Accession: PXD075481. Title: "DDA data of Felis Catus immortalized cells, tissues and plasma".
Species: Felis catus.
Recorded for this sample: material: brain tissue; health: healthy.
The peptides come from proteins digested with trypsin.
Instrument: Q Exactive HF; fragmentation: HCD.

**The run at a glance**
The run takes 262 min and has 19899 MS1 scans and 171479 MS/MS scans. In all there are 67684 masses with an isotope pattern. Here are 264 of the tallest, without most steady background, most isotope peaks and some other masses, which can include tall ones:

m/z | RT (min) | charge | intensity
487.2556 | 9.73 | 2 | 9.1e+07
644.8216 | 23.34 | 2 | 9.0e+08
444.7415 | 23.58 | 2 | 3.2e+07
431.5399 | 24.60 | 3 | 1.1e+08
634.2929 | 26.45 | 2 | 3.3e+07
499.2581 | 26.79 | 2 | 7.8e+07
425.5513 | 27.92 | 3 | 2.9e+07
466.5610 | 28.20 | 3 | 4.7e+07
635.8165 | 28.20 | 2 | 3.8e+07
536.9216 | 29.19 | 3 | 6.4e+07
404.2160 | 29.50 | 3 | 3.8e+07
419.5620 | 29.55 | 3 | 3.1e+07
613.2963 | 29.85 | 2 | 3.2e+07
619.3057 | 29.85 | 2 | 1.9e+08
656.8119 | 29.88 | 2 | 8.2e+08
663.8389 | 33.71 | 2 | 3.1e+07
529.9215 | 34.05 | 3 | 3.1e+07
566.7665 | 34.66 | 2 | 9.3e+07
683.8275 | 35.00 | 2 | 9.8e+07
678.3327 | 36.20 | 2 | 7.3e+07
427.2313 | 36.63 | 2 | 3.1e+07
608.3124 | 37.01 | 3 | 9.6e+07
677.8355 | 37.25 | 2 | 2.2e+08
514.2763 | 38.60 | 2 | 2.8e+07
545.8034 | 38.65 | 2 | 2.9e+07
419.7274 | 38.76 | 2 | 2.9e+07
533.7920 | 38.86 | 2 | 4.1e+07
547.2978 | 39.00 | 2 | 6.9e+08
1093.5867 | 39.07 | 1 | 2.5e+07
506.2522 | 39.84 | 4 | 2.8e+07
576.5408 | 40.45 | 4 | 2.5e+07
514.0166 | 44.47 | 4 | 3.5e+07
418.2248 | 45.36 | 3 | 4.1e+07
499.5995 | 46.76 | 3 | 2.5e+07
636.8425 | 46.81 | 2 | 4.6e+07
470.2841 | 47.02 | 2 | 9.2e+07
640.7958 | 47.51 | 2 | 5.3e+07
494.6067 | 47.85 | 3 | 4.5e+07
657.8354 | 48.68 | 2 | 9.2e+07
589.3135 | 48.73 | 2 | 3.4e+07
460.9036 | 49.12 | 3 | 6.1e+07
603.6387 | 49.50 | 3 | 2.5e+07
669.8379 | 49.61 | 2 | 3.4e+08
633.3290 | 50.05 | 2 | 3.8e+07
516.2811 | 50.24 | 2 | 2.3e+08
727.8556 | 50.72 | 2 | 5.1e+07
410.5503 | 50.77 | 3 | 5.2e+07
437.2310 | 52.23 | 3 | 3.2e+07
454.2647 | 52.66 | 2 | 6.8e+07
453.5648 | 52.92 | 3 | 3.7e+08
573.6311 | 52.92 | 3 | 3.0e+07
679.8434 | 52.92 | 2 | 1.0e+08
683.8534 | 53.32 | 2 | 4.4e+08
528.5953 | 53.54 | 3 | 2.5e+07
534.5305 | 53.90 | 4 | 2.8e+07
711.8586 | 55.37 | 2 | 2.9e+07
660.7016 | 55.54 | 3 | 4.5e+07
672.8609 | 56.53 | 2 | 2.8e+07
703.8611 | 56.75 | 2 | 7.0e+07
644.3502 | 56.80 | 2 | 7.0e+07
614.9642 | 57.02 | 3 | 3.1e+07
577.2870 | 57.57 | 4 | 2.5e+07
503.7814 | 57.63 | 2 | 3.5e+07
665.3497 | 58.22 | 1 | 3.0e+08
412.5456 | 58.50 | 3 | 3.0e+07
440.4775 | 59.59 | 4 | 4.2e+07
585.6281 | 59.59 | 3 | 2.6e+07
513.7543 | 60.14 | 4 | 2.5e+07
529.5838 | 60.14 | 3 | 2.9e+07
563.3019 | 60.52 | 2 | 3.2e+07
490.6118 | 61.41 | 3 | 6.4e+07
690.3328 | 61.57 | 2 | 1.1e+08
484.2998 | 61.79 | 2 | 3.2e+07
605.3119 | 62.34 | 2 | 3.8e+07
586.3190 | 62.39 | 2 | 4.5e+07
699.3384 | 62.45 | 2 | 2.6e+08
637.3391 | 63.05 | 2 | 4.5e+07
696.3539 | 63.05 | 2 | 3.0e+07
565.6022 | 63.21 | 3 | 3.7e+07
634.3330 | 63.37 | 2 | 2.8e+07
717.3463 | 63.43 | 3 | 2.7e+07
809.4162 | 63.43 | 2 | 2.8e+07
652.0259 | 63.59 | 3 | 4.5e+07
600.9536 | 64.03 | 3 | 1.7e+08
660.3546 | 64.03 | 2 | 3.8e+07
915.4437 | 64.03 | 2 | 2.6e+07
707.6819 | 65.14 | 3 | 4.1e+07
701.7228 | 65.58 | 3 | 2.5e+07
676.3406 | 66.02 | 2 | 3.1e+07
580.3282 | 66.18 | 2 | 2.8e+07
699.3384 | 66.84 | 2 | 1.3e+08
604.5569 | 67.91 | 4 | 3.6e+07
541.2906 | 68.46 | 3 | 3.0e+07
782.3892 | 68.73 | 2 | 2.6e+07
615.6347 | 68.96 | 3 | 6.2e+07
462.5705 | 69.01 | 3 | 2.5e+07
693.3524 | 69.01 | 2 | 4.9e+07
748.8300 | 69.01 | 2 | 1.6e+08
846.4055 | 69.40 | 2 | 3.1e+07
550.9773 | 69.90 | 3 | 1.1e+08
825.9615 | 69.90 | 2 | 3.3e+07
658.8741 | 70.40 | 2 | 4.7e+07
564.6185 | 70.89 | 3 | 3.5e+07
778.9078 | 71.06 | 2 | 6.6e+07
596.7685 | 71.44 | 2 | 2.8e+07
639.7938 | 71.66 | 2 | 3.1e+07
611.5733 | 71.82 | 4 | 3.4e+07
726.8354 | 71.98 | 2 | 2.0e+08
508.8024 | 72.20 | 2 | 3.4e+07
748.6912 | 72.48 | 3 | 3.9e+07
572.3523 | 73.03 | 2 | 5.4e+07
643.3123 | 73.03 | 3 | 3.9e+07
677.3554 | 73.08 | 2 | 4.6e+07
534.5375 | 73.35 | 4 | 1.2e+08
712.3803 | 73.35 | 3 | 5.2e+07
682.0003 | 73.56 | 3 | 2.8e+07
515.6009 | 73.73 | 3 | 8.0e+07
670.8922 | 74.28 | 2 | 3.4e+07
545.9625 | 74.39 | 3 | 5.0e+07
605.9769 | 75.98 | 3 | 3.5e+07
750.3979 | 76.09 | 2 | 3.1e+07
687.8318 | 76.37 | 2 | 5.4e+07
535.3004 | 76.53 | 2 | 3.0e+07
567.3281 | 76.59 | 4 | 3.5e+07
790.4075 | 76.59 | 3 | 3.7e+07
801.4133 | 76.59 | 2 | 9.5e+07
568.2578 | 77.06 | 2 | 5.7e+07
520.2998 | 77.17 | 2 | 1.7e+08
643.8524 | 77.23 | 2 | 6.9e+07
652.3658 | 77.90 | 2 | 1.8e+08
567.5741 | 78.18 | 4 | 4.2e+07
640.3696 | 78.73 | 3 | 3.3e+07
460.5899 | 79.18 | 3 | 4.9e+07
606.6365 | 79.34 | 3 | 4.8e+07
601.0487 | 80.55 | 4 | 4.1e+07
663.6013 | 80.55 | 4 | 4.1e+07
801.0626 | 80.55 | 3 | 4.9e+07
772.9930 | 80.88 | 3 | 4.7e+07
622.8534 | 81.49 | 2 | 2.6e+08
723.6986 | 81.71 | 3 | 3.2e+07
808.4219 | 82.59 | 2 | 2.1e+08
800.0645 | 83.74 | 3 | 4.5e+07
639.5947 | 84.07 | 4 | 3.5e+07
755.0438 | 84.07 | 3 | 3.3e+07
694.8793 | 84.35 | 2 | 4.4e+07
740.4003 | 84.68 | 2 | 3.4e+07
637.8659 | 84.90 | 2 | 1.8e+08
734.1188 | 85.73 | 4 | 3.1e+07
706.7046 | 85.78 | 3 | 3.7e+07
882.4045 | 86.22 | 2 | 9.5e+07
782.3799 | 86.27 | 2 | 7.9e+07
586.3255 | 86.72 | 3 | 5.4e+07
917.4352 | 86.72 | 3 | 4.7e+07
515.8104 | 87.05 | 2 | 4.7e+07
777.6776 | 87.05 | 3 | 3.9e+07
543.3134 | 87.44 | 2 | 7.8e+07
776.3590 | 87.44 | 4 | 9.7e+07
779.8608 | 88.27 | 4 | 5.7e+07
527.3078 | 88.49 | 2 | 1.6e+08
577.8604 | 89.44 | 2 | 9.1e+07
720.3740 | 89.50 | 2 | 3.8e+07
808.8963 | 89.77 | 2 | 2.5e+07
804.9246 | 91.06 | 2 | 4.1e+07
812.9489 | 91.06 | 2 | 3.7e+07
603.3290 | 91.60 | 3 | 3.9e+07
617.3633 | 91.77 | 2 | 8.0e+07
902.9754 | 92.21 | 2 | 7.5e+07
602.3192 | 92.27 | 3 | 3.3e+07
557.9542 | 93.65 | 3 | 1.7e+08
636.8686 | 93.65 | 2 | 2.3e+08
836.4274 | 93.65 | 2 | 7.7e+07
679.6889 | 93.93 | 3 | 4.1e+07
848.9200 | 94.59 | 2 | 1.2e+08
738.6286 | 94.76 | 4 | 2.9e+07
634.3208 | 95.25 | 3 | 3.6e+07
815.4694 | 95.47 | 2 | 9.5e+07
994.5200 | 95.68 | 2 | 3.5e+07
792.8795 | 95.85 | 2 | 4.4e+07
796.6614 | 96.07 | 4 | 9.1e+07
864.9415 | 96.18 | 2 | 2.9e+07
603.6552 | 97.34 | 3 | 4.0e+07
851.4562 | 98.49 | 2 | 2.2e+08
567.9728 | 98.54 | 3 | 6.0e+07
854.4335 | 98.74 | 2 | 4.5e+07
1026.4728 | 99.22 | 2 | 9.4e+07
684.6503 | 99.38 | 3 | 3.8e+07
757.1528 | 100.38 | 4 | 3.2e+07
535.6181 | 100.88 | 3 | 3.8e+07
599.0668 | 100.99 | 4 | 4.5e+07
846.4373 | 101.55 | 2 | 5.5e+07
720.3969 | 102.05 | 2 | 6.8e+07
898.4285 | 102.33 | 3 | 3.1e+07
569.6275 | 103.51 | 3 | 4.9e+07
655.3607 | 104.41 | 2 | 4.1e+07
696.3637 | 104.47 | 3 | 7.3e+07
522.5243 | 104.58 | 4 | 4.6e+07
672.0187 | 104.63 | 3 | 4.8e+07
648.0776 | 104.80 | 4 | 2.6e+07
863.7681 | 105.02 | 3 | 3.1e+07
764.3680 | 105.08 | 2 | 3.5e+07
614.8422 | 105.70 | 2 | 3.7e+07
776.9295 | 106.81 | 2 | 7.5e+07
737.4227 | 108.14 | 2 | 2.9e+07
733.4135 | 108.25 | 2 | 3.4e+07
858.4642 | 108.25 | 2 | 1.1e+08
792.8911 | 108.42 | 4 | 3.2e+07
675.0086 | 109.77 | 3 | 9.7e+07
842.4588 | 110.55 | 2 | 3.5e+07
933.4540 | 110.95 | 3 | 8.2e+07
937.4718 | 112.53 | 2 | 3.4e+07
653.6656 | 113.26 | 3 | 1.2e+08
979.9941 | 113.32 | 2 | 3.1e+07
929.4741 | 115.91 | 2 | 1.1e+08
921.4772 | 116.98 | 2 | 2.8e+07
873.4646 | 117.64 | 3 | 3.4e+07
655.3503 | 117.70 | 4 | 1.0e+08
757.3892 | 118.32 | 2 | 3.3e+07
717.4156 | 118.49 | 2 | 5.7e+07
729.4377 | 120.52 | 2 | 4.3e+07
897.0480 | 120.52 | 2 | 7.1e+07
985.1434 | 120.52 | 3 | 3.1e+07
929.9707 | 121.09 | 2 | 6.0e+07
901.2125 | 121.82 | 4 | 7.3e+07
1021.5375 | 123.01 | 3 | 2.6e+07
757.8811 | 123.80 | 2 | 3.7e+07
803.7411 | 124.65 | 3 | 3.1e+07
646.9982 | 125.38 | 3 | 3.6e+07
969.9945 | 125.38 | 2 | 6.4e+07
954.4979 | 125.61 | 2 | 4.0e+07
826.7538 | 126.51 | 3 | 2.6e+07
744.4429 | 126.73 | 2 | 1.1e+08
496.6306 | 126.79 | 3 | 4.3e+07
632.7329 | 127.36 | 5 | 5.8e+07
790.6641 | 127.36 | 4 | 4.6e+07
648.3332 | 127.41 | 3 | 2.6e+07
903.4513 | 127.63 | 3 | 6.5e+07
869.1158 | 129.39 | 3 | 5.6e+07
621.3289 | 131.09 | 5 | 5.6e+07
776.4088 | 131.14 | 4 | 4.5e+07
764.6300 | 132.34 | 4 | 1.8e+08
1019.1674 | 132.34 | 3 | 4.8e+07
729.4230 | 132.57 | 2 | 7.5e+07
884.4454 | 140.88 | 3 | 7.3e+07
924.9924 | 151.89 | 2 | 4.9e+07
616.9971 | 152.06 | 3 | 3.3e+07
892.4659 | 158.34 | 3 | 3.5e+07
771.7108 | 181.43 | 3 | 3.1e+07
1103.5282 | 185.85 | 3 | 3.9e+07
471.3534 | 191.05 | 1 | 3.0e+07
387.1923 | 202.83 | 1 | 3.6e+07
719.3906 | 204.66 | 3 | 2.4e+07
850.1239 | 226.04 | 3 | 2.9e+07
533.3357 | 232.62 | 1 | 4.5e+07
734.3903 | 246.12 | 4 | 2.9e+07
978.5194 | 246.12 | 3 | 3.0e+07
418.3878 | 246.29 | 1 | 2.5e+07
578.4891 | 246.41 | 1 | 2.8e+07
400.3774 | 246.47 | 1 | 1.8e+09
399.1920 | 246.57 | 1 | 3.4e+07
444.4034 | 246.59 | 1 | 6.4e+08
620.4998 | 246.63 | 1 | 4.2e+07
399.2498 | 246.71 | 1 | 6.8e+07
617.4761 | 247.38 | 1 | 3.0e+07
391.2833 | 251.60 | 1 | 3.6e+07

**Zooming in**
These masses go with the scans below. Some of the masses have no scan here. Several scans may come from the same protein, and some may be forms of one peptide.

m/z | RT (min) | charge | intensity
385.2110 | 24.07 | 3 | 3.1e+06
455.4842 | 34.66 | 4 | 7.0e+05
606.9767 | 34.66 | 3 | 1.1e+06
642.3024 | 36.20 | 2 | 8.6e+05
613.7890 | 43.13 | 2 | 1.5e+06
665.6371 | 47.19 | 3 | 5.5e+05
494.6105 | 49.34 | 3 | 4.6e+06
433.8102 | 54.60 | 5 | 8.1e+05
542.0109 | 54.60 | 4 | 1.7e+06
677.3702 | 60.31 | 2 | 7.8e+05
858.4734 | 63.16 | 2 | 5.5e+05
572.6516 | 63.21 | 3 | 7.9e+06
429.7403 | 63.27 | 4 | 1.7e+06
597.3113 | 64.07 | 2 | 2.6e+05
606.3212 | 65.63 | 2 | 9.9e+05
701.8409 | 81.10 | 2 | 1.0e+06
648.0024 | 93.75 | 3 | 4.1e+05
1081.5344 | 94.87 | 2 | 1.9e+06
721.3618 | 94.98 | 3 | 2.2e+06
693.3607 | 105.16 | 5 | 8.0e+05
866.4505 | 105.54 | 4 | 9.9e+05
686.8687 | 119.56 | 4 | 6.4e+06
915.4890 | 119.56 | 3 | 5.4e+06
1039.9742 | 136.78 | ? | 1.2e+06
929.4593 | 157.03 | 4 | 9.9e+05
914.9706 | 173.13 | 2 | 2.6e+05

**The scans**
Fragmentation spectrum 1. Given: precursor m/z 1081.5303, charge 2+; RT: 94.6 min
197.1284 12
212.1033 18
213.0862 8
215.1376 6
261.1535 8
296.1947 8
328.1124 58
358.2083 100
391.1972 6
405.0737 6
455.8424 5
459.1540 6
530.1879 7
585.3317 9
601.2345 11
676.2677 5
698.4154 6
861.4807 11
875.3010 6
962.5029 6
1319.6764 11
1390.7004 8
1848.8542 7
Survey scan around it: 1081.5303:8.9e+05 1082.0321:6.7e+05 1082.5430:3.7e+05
Putative peptide: LTVPDDMAANC(cam)IYLNIPNK
ID confidence: 0.99
Source protein: Dimethylargininase (DDAH1, A0ABI7YPM5)
Fragment annotation: 197.13 b2-H2O+ | 212.10 int. PN | 213.09 int. PD | 215.14 b2+ | 261.15 y2+ | 296.19 b3-H2O+ | 328.11 int. PDD | 358.21 y3+ | 391.20 int. YLN | 459.15 int. PDDM | 530.19 int. PDDMA | 585.33 y5+ | 698.42 y6+ | 861.48 y7+ | 1319.68 y11+ | 1390.70 y12+ | 1848.85 y16+

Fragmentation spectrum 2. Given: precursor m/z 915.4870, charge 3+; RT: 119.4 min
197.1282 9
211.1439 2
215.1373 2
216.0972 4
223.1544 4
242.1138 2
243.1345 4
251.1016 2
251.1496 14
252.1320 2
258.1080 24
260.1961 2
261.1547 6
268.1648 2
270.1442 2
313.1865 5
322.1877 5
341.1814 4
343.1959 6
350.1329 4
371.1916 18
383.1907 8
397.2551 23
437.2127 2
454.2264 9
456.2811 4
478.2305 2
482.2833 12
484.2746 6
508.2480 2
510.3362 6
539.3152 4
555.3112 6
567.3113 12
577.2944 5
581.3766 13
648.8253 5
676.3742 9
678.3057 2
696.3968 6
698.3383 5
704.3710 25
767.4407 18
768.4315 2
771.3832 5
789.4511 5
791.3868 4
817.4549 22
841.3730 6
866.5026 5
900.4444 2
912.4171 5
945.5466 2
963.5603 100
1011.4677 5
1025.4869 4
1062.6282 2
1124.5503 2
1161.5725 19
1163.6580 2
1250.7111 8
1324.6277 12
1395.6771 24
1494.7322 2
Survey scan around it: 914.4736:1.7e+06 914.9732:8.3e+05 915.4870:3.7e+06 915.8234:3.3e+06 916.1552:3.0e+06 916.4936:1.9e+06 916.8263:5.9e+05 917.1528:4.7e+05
Putative peptide: GAEILADTFKDYAVSTVPVADALHLK
ID confidence: 0.99
Source protein: Dimethylargininase (DDAH1, A0ABI7YPM5)
Fragment annotation: 197.13 int. VP | 215.14 int. EI-CO | 223.15 int. LH-CO | 243.13 int. EI | 251.15 int. LH | 258.11 b3+ | 260.20 y2+ | 268.16 int. PVA | 322.19 int. ALH | 343.20 a4+ | 350.13 int. DYA | 371.19 b4+ | 383.19 int. PVAD | 397.26 y3+ | 437.21 int. DALH | 454.23 int. PVADA | 456.28 a5+ | 478.23 int. KDYA | 482.28 y9++ | 484.27 b5+ | 510.34 y4+ | 555.31 b6+ | 567.31 int. PVADAL | 581.38 y5+ | 696.40 y6+ | 698.34 b13++ | 767.44 y7+ | 771.38 b8+ | 791.39 b15++ | 866.50 y8+ | 900.44 b9-H2O+ | 945.55 y9-H2O+ | 963.56 y9+ | 1062.63 y10+ | 1161.57 b11+ | 1163.66 y11+ | 1250.71 y12+ | 1324.63 b12+ | 1395.68 b13+ | 1494.73 b14+

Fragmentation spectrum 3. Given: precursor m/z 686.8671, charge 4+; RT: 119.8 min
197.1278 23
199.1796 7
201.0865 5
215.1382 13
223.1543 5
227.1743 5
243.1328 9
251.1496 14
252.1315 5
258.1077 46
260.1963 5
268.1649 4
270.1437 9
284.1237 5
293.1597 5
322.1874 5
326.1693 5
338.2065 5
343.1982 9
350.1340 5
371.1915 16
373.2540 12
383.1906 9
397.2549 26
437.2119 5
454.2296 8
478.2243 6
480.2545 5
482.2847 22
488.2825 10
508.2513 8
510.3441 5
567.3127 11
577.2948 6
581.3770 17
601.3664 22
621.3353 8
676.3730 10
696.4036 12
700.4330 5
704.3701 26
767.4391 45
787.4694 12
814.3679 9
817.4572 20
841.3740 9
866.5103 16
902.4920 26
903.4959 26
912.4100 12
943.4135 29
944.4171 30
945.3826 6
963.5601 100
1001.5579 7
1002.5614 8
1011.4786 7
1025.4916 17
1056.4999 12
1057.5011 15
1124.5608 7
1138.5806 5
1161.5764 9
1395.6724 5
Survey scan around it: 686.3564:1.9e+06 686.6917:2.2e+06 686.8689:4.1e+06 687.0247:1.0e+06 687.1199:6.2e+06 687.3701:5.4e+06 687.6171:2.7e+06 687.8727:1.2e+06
Same neutral mass as scan 2, at another charge and at about the same time. Recurring here: that scan's y3+, y4+, y5+, y6+, y7+, y8+, y9+ and y9++.
Putative peptide: GAEILADTFKDYAVSTVPVADALHLK
ID confidence: 0.90
Source protein: Dimethylargininase (DDAH1, A0ABI7YPM5)
Fragment annotation: 258.11 b3+ | 260.20 y2+ | 268.16 int. PVA | 322.19 int. ALH | 343.20 a4+ | 350.13 int. DYA | 371.19 b4+ | 383.19 int. PVAD | 397.25 y3+ | 437.21 int. DALH | 454.23 int. PVADA | 482.28 y9++ | 510.34 y4+ | 567.31 int. PVADAL | 581.38 y5+ | 696.40 y6+ | 767.44 y7+ | 866.51 y8+ | 963.56 y9+ | 1161.58 b11+ | 1395.67 b13+

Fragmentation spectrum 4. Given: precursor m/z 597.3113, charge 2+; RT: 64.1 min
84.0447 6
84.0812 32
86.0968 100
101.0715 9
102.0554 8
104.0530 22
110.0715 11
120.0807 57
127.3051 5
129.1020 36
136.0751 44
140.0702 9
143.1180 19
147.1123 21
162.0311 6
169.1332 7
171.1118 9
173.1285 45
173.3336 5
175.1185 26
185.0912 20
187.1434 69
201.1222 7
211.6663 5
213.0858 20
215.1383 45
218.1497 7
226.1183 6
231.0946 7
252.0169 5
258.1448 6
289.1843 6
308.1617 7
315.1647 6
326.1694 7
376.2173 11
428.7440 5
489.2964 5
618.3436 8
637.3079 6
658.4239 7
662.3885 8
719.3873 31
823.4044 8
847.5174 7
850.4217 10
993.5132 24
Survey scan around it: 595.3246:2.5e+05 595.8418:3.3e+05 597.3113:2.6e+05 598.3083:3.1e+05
Putative peptide: ETLMTELSAAK
ID confidence: 0.99
Source protein: Early endosome antigen 1 (EEA1, A0ABI7XHW7)
Fragment annotation: 84.04 imm. E-H2O | 84.08 imm. K-NH3 | 86.10 imm. L/I | 102.06 a1+ | 104.05 imm. M | 129.10 y1-H2O+ | 147.11 y1+ | 201.12 y2-NH3+ | 213.09 b2-H2O+ | 218.15 y2+ | 231.09 b2+ | 289.18 y3+ | 326.17 b3-H2O+ | 376.22 y4+ | 489.30 y5+ | 618.34 y6+ | 719.39 y7+ | 850.42 y8+

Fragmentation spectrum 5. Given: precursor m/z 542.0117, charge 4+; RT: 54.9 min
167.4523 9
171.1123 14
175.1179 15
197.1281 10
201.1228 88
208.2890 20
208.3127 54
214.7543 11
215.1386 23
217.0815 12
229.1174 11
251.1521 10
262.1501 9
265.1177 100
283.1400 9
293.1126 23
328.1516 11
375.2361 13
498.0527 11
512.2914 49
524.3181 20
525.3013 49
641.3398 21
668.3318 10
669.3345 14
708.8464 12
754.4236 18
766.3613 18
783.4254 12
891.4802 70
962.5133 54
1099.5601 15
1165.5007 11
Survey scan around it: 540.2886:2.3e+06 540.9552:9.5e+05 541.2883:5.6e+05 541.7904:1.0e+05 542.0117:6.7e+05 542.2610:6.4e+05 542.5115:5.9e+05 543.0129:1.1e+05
Putative peptide: YEIDLDTSEHAHLEHISR
ID confidence: 0.99
Source protein: ATP-dependent 6-phosphofructokinase (PFKM, A0ABI8AH60)
Fragment annotation: 175.12 y1+ | 201.12 int. IS | 217.08 int. DT | 229.12 int. ID | 262.15 y2+ | 265.12 a2+ | 293.11 b2+ | 375.24 y3+ | 512.29 y4+ | 641.34 y5+ | 708.85 y12++ | 754.42 y6+ | 766.36 y13++ | 891.48 y7+ | 962.51 y8+ | 1099.56 y9+

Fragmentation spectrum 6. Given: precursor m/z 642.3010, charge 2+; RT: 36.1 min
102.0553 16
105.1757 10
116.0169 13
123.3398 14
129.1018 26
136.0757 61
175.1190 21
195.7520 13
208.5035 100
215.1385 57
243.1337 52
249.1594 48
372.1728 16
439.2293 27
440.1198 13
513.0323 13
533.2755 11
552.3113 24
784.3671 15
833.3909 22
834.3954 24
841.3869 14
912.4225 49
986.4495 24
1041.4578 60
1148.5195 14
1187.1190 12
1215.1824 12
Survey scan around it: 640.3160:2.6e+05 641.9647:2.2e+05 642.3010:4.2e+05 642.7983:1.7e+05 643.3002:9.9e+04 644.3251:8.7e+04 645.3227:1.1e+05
Putative peptide: IEEAC(cam)EIYTR
ID confidence: 0.99
Source protein: NSF attachment protein alpha (NAPA, A0ABI8AAY4)
Fragment annotation: 102.06 imm. E | 136.08 imm. Y | 175.12 y1+ | 215.14 a2+ | 243.13 b2+ | 372.17 b3+ | 439.23 y3+ | 552.31 y4+ | 841.39 y6+ | 912.42 y7+ | 1041.46 y8+

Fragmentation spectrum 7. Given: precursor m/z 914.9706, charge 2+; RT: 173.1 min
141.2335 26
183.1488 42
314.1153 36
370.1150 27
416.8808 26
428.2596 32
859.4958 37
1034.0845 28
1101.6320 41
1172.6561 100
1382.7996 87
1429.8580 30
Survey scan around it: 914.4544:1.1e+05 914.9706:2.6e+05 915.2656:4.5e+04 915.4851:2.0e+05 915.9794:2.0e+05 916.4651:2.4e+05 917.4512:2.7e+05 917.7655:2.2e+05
Putative peptide: EAMDPIAELLSQLSGVR
ID confidence: 0.90
Source protein: E3 ubiquitin-protein ligase KCMF1 (KCMF1, A0ABI7VZJ4)
Fragment annotation: 314.12 b3-H2O+ | 859.50 y8+ | 1101.63 y10+ | 1172.66 y11+ | 1382.80 y13+

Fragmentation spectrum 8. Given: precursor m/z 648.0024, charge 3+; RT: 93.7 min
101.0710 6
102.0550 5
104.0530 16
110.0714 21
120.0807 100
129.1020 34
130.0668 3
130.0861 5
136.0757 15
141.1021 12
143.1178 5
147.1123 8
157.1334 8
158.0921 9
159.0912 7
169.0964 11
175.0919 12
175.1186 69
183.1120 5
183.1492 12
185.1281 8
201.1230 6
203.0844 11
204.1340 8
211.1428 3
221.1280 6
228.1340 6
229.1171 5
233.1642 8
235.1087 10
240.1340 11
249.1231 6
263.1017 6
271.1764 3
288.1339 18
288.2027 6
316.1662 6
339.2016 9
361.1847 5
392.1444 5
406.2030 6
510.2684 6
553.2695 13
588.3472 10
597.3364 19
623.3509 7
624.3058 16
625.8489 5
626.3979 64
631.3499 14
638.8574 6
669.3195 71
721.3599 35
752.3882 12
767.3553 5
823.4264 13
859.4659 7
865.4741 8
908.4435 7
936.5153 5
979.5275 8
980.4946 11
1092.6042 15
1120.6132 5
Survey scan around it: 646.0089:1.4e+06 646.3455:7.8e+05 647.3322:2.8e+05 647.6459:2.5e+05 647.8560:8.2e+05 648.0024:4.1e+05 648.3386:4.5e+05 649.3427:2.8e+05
Putative peptide: LAVQKYEELFPAFSGSR
ID confidence: 0.90
Source protein: NSF attachment protein alpha (NAPA, A0ABI8AAY4)
Fragment annotation: 101.07 imm. Q | 102.06 imm. E | 120.08 imm. F | 136.08 imm. Y | 157.13 a2+ | 158.09 y1-NH3+ | 175.12 y1+ | 185.13 b2+ | 361.18 y7++ | 406.20 y4+ | 553.27 y5+ | 624.31 y6+ | 721.36 y7+
Probable second peptide in the scan: MALDIEIATYR, charge 2, m/z 648.34; its peaks: 203.08 b2+ | 316.17 b3+ | 510.27 y4+ | 623.35 y5+ | 752.39 y6+ | 865.47 y7+ | 980.49 y8+

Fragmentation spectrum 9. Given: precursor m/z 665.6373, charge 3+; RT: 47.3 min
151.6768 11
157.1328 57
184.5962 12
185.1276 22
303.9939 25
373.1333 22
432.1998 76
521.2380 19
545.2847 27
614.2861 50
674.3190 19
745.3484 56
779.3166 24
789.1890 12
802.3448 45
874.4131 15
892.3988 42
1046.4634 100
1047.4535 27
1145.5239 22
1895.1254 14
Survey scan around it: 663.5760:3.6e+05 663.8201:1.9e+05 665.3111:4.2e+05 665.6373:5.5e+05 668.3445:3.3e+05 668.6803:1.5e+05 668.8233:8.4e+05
Putative peptide: unidentified
A peptide near this m/z would explain some peaks: ALVGDEAELPC(cam)R, charge 2, m/z 665.32; its peaks: 185.13 b2+ | 432.20 y3+ | 545.28 y4+ | 874.41 y7+ | 1046.46 y9+ | 1145.52 y10+

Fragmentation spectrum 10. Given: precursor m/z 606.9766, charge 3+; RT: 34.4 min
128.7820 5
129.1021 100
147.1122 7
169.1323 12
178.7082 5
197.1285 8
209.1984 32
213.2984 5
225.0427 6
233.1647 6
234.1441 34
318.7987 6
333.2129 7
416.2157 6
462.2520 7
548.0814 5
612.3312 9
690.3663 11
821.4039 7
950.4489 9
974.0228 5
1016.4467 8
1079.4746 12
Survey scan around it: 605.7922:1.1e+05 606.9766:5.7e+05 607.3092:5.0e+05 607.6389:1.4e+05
Putative peptide: KAESPVKEEMVEEVSK
ID confidence: 0.99
Source protein: Neurofilament medium polypeptide (NEFM, A0ABI7YX24)
Fragment annotation: 129.10 y1-H2O+ | 147.11 y1+ | 234.14 y2+ | 333.21 y3+ | 416.22 b4+ | 462.25 y4+ | 612.33 b6+ | 690.37 y6+ | 821.40 y7+ | 950.45 y8+ | 1079.47 y9+

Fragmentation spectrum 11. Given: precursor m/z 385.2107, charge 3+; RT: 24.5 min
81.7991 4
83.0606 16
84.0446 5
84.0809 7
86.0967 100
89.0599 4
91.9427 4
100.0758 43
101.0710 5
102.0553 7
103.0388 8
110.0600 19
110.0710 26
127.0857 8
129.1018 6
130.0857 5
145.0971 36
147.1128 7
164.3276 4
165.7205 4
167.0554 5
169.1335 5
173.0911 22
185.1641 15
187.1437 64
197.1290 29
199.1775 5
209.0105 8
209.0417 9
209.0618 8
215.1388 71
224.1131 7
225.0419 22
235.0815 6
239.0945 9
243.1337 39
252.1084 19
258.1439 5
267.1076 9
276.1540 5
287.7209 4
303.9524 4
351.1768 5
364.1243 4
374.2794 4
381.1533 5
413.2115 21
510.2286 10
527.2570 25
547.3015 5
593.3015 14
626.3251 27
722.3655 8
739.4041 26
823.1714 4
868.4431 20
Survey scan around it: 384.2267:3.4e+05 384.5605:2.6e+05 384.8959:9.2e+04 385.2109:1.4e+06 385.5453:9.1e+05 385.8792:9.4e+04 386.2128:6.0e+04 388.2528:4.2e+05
Putative peptide: ATLELVNHEK
ID confidence: 0.99
Source protein: Neurofilament medium polypeptide (NEFM, A0ABI7YX24)
Fragment annotation: 84.04 imm. E-H2O | 84.08 imm. K-NH3 | 86.10 imm. L/I | 102.06 imm. E | 110.07 imm. H | 129.10 y1-H2O+ | 130.09 y1-NH3+ | 145.10 a2+ | 147.11 y1+ | 173.09 b2+ | 258.14 y2-H2O+ | 276.15 y2+ | 351.18 int. VNH | 413.21 y3+ | 510.23 y4-NH3+ | 527.26 y4+ | 626.33 y5+ | 722.37 y6-NH3+ | 739.40 y6+ | 868.44 y7+

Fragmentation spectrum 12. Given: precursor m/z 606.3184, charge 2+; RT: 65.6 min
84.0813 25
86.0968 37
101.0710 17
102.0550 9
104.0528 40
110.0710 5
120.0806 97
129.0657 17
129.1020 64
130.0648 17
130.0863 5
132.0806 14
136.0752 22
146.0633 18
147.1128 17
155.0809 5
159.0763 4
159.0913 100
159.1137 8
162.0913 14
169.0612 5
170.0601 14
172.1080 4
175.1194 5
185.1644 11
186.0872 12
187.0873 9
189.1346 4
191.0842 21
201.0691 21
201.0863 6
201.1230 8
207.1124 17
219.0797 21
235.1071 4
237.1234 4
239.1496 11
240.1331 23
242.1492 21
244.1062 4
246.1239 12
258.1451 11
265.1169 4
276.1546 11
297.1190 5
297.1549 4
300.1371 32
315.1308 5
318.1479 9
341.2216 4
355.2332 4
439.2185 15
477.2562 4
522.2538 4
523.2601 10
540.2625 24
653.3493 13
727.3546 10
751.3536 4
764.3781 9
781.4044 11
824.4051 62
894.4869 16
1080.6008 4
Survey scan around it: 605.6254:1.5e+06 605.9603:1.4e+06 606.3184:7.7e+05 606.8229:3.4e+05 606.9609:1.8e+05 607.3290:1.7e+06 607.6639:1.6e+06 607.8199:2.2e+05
Putative peptide: MSVLQITYEK
ID confidence: 0.99
Source protein: Early endosome antigen 1 (EEA1, A0ABI7XHW7)
Fragment annotation: 84.08 imm. K-NH3 | 86.10 imm. L/I | 101.07 imm. Q | 102.06 imm. E | 104.05 imm. M | 129.10 y1-H2O+ | 130.09 y1-NH3+ | 136.08 imm. Y | 147.11 y1+ | 191.08 a2+ | 201.07 b2-H2O+ | 219.08 b2+ | 258.15 y2-H2O+ | 276.15 y2+ | 300.14 b3-H2O+ | 318.15 b3+ | 355.23 int. LQI | 439.22 y3+ | 522.25 y4-H2O+ | 540.26 y4+ | 653.35 y5+ | 764.38 y6-NH3+ | 781.40 y6+ | 894.49 y7+ | 1080.60 y9+

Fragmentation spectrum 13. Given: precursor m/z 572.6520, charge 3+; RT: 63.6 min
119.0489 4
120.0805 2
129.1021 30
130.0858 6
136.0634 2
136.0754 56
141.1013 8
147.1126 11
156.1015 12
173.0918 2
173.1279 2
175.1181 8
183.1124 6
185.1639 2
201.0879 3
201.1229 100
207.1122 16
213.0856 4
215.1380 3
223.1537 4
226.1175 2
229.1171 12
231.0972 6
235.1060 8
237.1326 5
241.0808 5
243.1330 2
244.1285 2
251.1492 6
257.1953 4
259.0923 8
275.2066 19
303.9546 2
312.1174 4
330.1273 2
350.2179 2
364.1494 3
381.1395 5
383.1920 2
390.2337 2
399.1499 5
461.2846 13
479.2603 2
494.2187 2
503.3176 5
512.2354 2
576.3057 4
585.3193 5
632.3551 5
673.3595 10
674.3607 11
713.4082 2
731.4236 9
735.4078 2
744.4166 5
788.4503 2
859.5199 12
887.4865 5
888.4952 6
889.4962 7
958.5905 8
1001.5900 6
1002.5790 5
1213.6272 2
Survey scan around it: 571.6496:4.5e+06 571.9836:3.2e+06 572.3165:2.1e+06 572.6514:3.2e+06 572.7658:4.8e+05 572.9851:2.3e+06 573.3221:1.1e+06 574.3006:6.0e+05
Putative peptide: DIEEASLVKVELDKK
ID confidence: 0.99
Source protein: Neurofilament medium polypeptide (NEFM, A0ABI7YX24)
Fragment annotation: 129.10 y1-H2O+ | 130.09 y1-NH3+ | 147.11 y1+ | 201.12 a2+ | 229.12 b2+ | 257.20 y2-H2O+ | 275.21 y2+ | 312.12 int. EEA-H2O | 330.13 int. EEA | 390.23 y3+ | 503.32 y4+ | 632.36 y5+ | 731.42 y6+ | 735.41 y13-H2O++ | 744.42 y13++ | 859.52 y7+ | 958.59 y8+ | 1213.63 b11+

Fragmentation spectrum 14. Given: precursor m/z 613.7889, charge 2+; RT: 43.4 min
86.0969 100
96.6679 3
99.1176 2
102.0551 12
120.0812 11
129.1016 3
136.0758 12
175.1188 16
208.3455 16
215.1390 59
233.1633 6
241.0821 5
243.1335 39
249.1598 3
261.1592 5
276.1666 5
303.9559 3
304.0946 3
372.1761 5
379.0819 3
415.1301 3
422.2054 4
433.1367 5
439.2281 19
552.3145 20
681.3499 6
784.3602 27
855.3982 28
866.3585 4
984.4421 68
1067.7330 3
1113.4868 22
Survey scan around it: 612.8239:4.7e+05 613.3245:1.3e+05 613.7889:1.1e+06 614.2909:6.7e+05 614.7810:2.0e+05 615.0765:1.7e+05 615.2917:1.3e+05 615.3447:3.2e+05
Compared with scan 6, the neutral mass is about 57.02 Da lighter. The peaks in common include that scan's b2+, b3+, y1+, y3+ and y4+. Moved by the same mass: that scan's y6+ to 784.36, y7+ to 855.40, y8+ to 984.44.
Putative peptide: IEEACEIYTR
ID confidence: 0.99
Source protein: NSF attachment protein alpha (NAPA, A0ABI8AAY4)
Fragment annotation: 86.10 imm. L/I | 102.06 imm. E | 136.08 imm. Y | 175.12 y1+ | 215.14 a2+ | 243.13 b2+ | 276.17 y2+ | 304.09 int. EAC | 372.18 b3+ | 422.21 y3-NH3+ | 433.14 int. EEAC | 439.23 y3+ | 552.31 y4+ | 681.35 y5+ | 784.36 y6+ | 855.40 y7+ | 984.44 y8+ | 1113.49 y9+

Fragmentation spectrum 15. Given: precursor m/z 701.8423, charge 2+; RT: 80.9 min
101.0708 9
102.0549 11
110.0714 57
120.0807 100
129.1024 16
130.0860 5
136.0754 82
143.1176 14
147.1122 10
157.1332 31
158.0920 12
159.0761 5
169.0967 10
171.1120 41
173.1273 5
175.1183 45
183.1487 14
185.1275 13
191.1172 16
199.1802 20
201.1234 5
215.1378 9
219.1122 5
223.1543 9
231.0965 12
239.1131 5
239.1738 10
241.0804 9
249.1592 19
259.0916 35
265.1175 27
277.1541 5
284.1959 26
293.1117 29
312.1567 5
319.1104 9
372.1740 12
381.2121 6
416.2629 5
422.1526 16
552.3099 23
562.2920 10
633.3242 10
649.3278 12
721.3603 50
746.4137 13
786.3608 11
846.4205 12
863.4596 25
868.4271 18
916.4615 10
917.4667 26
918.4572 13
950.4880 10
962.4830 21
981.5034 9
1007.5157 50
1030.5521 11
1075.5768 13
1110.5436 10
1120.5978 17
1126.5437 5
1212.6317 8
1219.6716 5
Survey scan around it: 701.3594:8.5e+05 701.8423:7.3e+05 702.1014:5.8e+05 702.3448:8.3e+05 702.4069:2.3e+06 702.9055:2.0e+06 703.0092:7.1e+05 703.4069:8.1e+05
Putative peptide: YEELFPAFSGSR
ID confidence: 0.90
Source protein: NSF attachment protein alpha (NAPA, A0ABI8AAY4)
Fragment annotation: 102.05 imm. E | 120.08 imm. F | 136.08 imm. Y | 158.09 y1-NH3+ | 175.12 y1+ | 265.12 a2+ | 293.11 b2+ | 372.17 int. EEL | 422.15 b3+ | 721.36 y7+ | 868.43 y8+ | 981.50 y9+ | 1110.54 y10+
Probable second peptide in the scan: VALIGSPVDLTYR, charge 2, m/z 702.40; its peaks: 171.11 b2+ | 284.20 b3+ | 552.31 y4+ | 863.46 y7+ | 950.49 y8+ | 1007.52 y9+ | 1120.60 y10+

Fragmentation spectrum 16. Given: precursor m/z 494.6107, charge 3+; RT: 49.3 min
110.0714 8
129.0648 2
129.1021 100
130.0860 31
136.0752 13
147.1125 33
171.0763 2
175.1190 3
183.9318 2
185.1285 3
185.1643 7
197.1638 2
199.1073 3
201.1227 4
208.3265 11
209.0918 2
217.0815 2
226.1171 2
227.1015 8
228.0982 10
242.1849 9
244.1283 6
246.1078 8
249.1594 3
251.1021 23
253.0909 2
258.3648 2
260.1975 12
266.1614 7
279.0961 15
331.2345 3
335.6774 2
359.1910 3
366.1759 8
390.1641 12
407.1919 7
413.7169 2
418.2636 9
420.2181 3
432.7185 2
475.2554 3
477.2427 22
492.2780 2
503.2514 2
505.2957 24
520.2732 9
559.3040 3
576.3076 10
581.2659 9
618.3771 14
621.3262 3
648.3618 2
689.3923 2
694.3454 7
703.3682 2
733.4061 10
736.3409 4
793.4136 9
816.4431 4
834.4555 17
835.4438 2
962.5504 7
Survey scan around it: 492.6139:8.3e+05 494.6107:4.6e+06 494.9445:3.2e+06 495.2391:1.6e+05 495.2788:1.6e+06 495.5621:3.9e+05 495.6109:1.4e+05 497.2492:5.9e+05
Putative peptide: KDYLKTDISSALK
ID confidence: 0.99
Source protein: Neurofilament medium polypeptide (NEFM, A0ABI7YX24)
Fragment annotation: 129.10 y1-H2O+ | 130.09 y1-NH3+ | 136.08 imm. Y | 147.11 y1+ | 185.13 int. AL | 201.12 y4-NH3++ | 217.08 int. TD | 226.12 b2-H2O+ | 227.10 b2-NH3+ | 228.10 int. SSA-H2O | 242.18 y2-H2O+ | 244.13 b2+ | 246.11 int. SSA | 251.10 int. DY-CO | 260.20 y2+ | 279.10 int. DY | 331.23 y3+ | 359.19 int. ISSA | 390.16 b3-NH3+ | 407.19 b3+ | 418.26 y4+ | 432.72 b7++ | 492.28 a4+ | 503.25 b4-NH3+ | 505.30 y5+ | 520.27 b4+ | 576.31 b10++ | 618.38 y6+ | 648.36 b5+ | 733.41 y7+ | 816.44 y8-H2O+ | 834.46 y8+ | 962.55 y9+

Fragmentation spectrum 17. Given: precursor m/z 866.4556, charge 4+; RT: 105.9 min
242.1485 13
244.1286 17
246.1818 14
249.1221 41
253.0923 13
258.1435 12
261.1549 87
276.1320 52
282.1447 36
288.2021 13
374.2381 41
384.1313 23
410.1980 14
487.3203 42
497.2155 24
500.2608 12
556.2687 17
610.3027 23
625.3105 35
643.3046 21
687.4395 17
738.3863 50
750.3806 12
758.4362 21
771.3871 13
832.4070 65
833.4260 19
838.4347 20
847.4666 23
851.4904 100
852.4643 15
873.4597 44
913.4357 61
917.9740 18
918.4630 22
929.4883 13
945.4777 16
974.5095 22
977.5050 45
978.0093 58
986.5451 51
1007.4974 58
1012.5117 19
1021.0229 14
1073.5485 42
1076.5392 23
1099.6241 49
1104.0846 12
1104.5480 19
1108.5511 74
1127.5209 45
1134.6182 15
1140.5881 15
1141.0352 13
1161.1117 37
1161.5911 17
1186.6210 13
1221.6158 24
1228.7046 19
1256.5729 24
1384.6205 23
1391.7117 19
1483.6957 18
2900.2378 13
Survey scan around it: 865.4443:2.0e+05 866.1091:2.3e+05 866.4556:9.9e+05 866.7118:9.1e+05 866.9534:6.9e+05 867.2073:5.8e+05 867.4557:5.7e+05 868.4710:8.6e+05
Putative peptide: LKDHMLIPVSHSELEKVDGLLTC(cam)C(cam)SILINK
ID confidence: 0.90
Source protein: Dimethylargininase (DDAH1, A0ABI7YPM5)
Fragment annotation: 244.13 y2-NH3+ | 261.15 y2+ | 374.24 y3+ | 384.13 int. DHM | 487.32 y4+ | 497.22 int. DHML | 625.31 b5+ | 687.44 y6+ | 738.39 b6+ | 847.47 y7+ | 851.49 b7+ | 929.49 b16++ | 1007.50 y8+ | 1108.55 y9+ | 1134.62 b10+ | 1221.62 y10+ | 1391.71 y12+

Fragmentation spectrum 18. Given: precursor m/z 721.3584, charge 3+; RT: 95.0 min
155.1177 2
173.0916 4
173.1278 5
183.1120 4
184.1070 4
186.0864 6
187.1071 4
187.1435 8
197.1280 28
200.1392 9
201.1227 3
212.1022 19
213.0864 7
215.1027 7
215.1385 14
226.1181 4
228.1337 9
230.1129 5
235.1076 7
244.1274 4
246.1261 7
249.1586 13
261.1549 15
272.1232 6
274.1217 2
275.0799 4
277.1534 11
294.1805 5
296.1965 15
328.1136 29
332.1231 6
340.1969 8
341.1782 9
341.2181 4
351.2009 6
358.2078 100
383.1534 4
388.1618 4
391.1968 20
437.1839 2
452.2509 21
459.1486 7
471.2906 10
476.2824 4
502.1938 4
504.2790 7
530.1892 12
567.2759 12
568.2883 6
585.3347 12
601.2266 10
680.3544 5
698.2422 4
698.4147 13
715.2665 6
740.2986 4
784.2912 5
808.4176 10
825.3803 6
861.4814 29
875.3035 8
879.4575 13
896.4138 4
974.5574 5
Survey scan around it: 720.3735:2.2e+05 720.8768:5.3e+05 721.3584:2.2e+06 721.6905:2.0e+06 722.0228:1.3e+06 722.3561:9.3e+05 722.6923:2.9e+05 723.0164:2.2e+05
Same neutral mass as scan 1, at another charge and at about the same time. Recurring here: that scan's b2+, y2+, y3+, y5+, y6+ and y7+.
Putative peptide: LTVPDDMAANC(cam)IYLNIPNK
ID confidence: 0.90
Source protein: Dimethylargininase (DDAH1, A0ABI7YPM5)
Fragment annotation: 173.13 int. TV-CO | 183.11 int. TV-H2O | 184.11 int. PN-CO | 186.09 int. AN | 187.14 a2+ | 197.13 b2-H2O+ | 200.14 int. LN-CO | 201.12 int. TV | 212.10 int. PN | 213.09 int. PD | 215.14 b2+ | 228.13 int. LN | 244.13 y2-NH3+ | 246.13 int. C(cam)I-CO | 249.16 int. IY-CO | 261.15 y2+ | 274.12 int. C(cam)I | 275.08 int. NC(cam) | 277.15 int. IY | 296.20 b3-H2O+ | 328.11 int. PDD | 340.20 y3-H2O+ | 341.18 y3-NH3+ | 341.22 int. LNI | 358.21 y3+ | 388.16 int. NC(cam)I | 391.20 int. YLN | 437.18 int. C(cam)IY | 471.29 y4+ | 504.28 int. IYLN | 530.19 int. PDDMA | 585.33 y5+ | 601.23 int. PDDMAA | 698.41 y6+ | 825.38 b8-H2O+ | 861.48 y7+ | 896.41 b9-H2O+ | 974.56 y8+

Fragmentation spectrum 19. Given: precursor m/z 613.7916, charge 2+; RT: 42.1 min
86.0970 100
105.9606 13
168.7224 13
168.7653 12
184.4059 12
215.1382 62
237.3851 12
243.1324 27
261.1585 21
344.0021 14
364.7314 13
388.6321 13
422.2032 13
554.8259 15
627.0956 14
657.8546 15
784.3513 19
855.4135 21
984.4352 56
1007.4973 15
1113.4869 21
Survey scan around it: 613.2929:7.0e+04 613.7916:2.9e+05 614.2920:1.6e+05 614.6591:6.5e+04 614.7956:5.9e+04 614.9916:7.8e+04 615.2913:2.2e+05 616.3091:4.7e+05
Same precursor as scan 14. Shared peaks include that scan's b2+, y6+, y7+, y8+ and y9+.
Putative peptide: IEEACEIYTR
ID confidence: 0.75
Source protein: NSF attachment protein alpha (NAPA, A0ABI8AAY4), if the peptide is right
Fragment annotation: 86.10 imm. L/I | 215.14 a2+ | 243.13 b2+ | 422.20 y3-NH3+ | 784.35 y6+ | 855.41 y7+ | 984.44 y8+ | 1113.49 y9+

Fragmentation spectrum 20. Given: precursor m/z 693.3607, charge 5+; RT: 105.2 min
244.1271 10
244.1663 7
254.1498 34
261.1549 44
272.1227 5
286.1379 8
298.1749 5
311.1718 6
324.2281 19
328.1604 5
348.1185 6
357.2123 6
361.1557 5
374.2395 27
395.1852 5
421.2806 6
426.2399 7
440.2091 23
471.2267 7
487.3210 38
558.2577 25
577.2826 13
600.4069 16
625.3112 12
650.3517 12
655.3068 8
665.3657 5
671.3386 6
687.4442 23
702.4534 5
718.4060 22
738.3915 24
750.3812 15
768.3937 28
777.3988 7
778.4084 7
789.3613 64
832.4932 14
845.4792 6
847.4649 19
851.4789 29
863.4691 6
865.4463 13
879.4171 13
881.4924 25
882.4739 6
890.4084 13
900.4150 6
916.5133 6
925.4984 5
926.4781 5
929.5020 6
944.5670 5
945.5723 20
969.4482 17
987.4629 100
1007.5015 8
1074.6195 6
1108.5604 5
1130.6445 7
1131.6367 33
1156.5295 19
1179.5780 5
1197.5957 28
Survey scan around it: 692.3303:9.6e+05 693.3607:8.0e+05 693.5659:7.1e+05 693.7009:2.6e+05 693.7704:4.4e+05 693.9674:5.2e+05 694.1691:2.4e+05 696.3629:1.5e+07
The same neutral mass as scan 17, in a different charge state. Shared peaks include that scan's b16++, y2+, y3+, y4+, y6+, y7+, y8+ and y9+.
Putative peptide: LKDHMLIPVSHSELEKVDGLLTC(cam)C(cam)SILINK
ID confidence: 0.90
Source protein: Dimethylargininase (DDAH1, A0ABI7YPM5)
Fragment annotation: 244.13 y2-NH3+ | 244.17 y4++ | 261.15 y2+ | 272.12 int. VDG | 286.14 int. DGL | 324.23 int. LIP | 357.21 b3+ | 361.16 int. C(cam)SI | 374.24 y3+ | 426.24 b7++ | 487.32 y4+ | 600.41 y5+ | 625.31 b5+ | 687.44 y6+ | 738.39 b6+ | 847.46 y7+ | 851.48 b7+ | 865.45 b15++ | 929.50 b16++ | 1007.50 y8+ | 1108.56 y9+
Probable second peptide in the scan: MESPIPILPLPTPDAETEK, charge 3, m/z 693.37; its peaks: 558.26 b5+ | 577.28 y5+ | 655.31 b6+ | 768.39 b7+ | 789.36 y7+ | 890.41 y8+ | 987.46 y9+ | 1197.60 y11+

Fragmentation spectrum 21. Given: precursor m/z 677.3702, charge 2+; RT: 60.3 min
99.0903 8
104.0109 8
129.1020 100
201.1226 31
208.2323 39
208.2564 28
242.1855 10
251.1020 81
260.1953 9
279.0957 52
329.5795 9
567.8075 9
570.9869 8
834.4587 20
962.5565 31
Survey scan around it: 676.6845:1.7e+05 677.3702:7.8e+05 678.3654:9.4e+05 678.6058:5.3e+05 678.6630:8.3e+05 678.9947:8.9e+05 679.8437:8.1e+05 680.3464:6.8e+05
Relative to scan 16, the neutral mass is about 128.08 Da lighter. The peaks in common include scan 16's y2+, y8+ and y9+.
Putative peptide: DYLKTDISSALK
ID confidence: 0.90
Source protein: Neurofilament medium polypeptide (NEFM, A0ABI7YX24)
Fragment annotation: 129.10 y1-H2O+ | 201.12 int. IS | 242.19 y2-H2O+ | 251.10 a2+ | 260.20 y2+ | 279.10 b2+ | 834.46 y8+ | 962.56 y9+

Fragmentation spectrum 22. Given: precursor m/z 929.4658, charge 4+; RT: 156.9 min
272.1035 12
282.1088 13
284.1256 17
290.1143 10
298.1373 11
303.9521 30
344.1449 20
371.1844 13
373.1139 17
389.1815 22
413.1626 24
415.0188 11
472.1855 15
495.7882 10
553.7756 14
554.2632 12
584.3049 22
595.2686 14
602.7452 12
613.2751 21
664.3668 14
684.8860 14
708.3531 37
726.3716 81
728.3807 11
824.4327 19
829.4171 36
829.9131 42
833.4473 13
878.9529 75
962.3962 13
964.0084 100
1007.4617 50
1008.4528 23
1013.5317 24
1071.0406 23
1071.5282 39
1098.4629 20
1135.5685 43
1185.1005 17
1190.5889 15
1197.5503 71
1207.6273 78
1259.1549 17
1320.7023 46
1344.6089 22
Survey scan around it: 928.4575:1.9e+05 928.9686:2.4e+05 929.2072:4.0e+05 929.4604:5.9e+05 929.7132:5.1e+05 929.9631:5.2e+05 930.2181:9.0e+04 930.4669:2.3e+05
Putative peptide: LPADESLPDC(cam)VFVEDVAVVC(cam)EETALITRPGAPSR selected as M+2
ID confidence: 0.90
Source protein: Dimethylargininase (DDAH1, A0ABI7YPM5)
Fragment annotation: 344.14 int. VED | 373.11 int. PDC(cam) | 413.16 int. PADE | 472.19 int. PDC(cam)V | 584.30 y6+ | 595.27 b6-H2O+ | 613.28 b6+ | 684.89 y13++ | 708.35 b7-H2O+ | 726.37 b7+ | 824.43 y8-NH3+ | 829.42 y15++ | 829.91 y15++ iso1 | 878.95 y16++ | 964.01 y18++ | 1013.53 y19++ | 1071.04 y20++ | 1098.46 b10+ | 1135.57 y21++ | 1185.10 y22++ | 1197.55 b11+ | 1344.61 b12+

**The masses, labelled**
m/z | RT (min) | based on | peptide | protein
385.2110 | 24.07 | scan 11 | ATLELVNHEK | NEFM
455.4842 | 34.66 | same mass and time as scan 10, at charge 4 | KAESPVKEEMVEEVSK | NEFM
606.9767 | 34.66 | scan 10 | KAESPVKEEMVEEVSK | NEFM
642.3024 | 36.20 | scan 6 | IEEAC(cam)EIYTR | NAPA
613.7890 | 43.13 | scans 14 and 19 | IEEACEIYTR | NAPA
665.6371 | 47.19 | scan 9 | not assigned | -
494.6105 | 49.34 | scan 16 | KDYLKTDISSALK | NEFM
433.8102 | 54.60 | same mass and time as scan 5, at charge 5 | YEIDLDTSEHAHLEHISR | PFKM
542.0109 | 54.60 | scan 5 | YEIDLDTSEHAHLEHISR | PFKM
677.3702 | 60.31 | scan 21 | DYLKTDISSALK | NEFM
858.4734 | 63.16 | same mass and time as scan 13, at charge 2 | DIEEASLVKVELDKK | NEFM
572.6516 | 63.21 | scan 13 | DIEEASLVKVELDKK | NEFM
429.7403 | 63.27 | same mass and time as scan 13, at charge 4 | DIEEASLVKVELDKK | NEFM
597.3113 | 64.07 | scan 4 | ETLMTELSAAK | EEA1
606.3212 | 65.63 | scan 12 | MSVLQITYEK | EEA1
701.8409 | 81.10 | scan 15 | YEELFPAFSGSR | NAPA
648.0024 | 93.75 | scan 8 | LAVQKYEELFPAFSGSR | NAPA
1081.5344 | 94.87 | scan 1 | LTVPDDMAANC(cam)IYLNIPNK | DDAH1
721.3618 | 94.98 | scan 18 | LTVPDDMAANC(cam)IYLNIPNK | DDAH1
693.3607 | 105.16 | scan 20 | LKDHMLIPVSHSELEKVDGLLTC(cam)C(cam)SILINK | DDAH1
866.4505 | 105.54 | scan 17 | LKDHMLIPVSHSELEKVDGLLTC(cam)C(cam)SILINK | DDAH1
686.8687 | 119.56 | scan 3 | GAEILADTFKDYAVSTVPVADALHLK | DDAH1
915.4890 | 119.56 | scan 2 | GAEILADTFKDYAVSTVPVADALHLK | DDAH1
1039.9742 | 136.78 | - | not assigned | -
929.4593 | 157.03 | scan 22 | LPADESLPDC(cam)VFVEDVAVVC(cam)EETALITRPGAPSR selected as M+2 | DDAH1
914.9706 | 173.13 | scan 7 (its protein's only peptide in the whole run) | EAMDPIAELLSQLSGVR | KCMF1 (rests on one peptide)

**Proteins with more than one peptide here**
- Scans 1, 2, 3, 17, 18, 20 and 22: 4 peptides of Dimethylargininase (DDAH1, A0ABI7YPM5). These scans cover residues 65-98, 150-175, 212-230 and 252-281 of its 374 residues.
- Scans 4 and 12: 2 peptides of Early endosome antigen 1 (EEA1, A0ABI7XHW7). These scans cover residues 856-866 and 1021-1030 of its 1418 residues.
- Scans 6, 8, 14 and 15: 3 peptides of NSF attachment protein alpha (NAPA, A0ABI8AAY4). These scans cover residues 38-47 and 223-239 of its 295 residues. Scan 19 may belong here too.
- Scans 10, 11, 13, 16 and 21: 5 peptides of Neurofilament medium polypeptide (NEFM, A0ABI7YX24). These scans cover residues 159-168, 209-223, 259-271 and 680-695 of its 861 residues.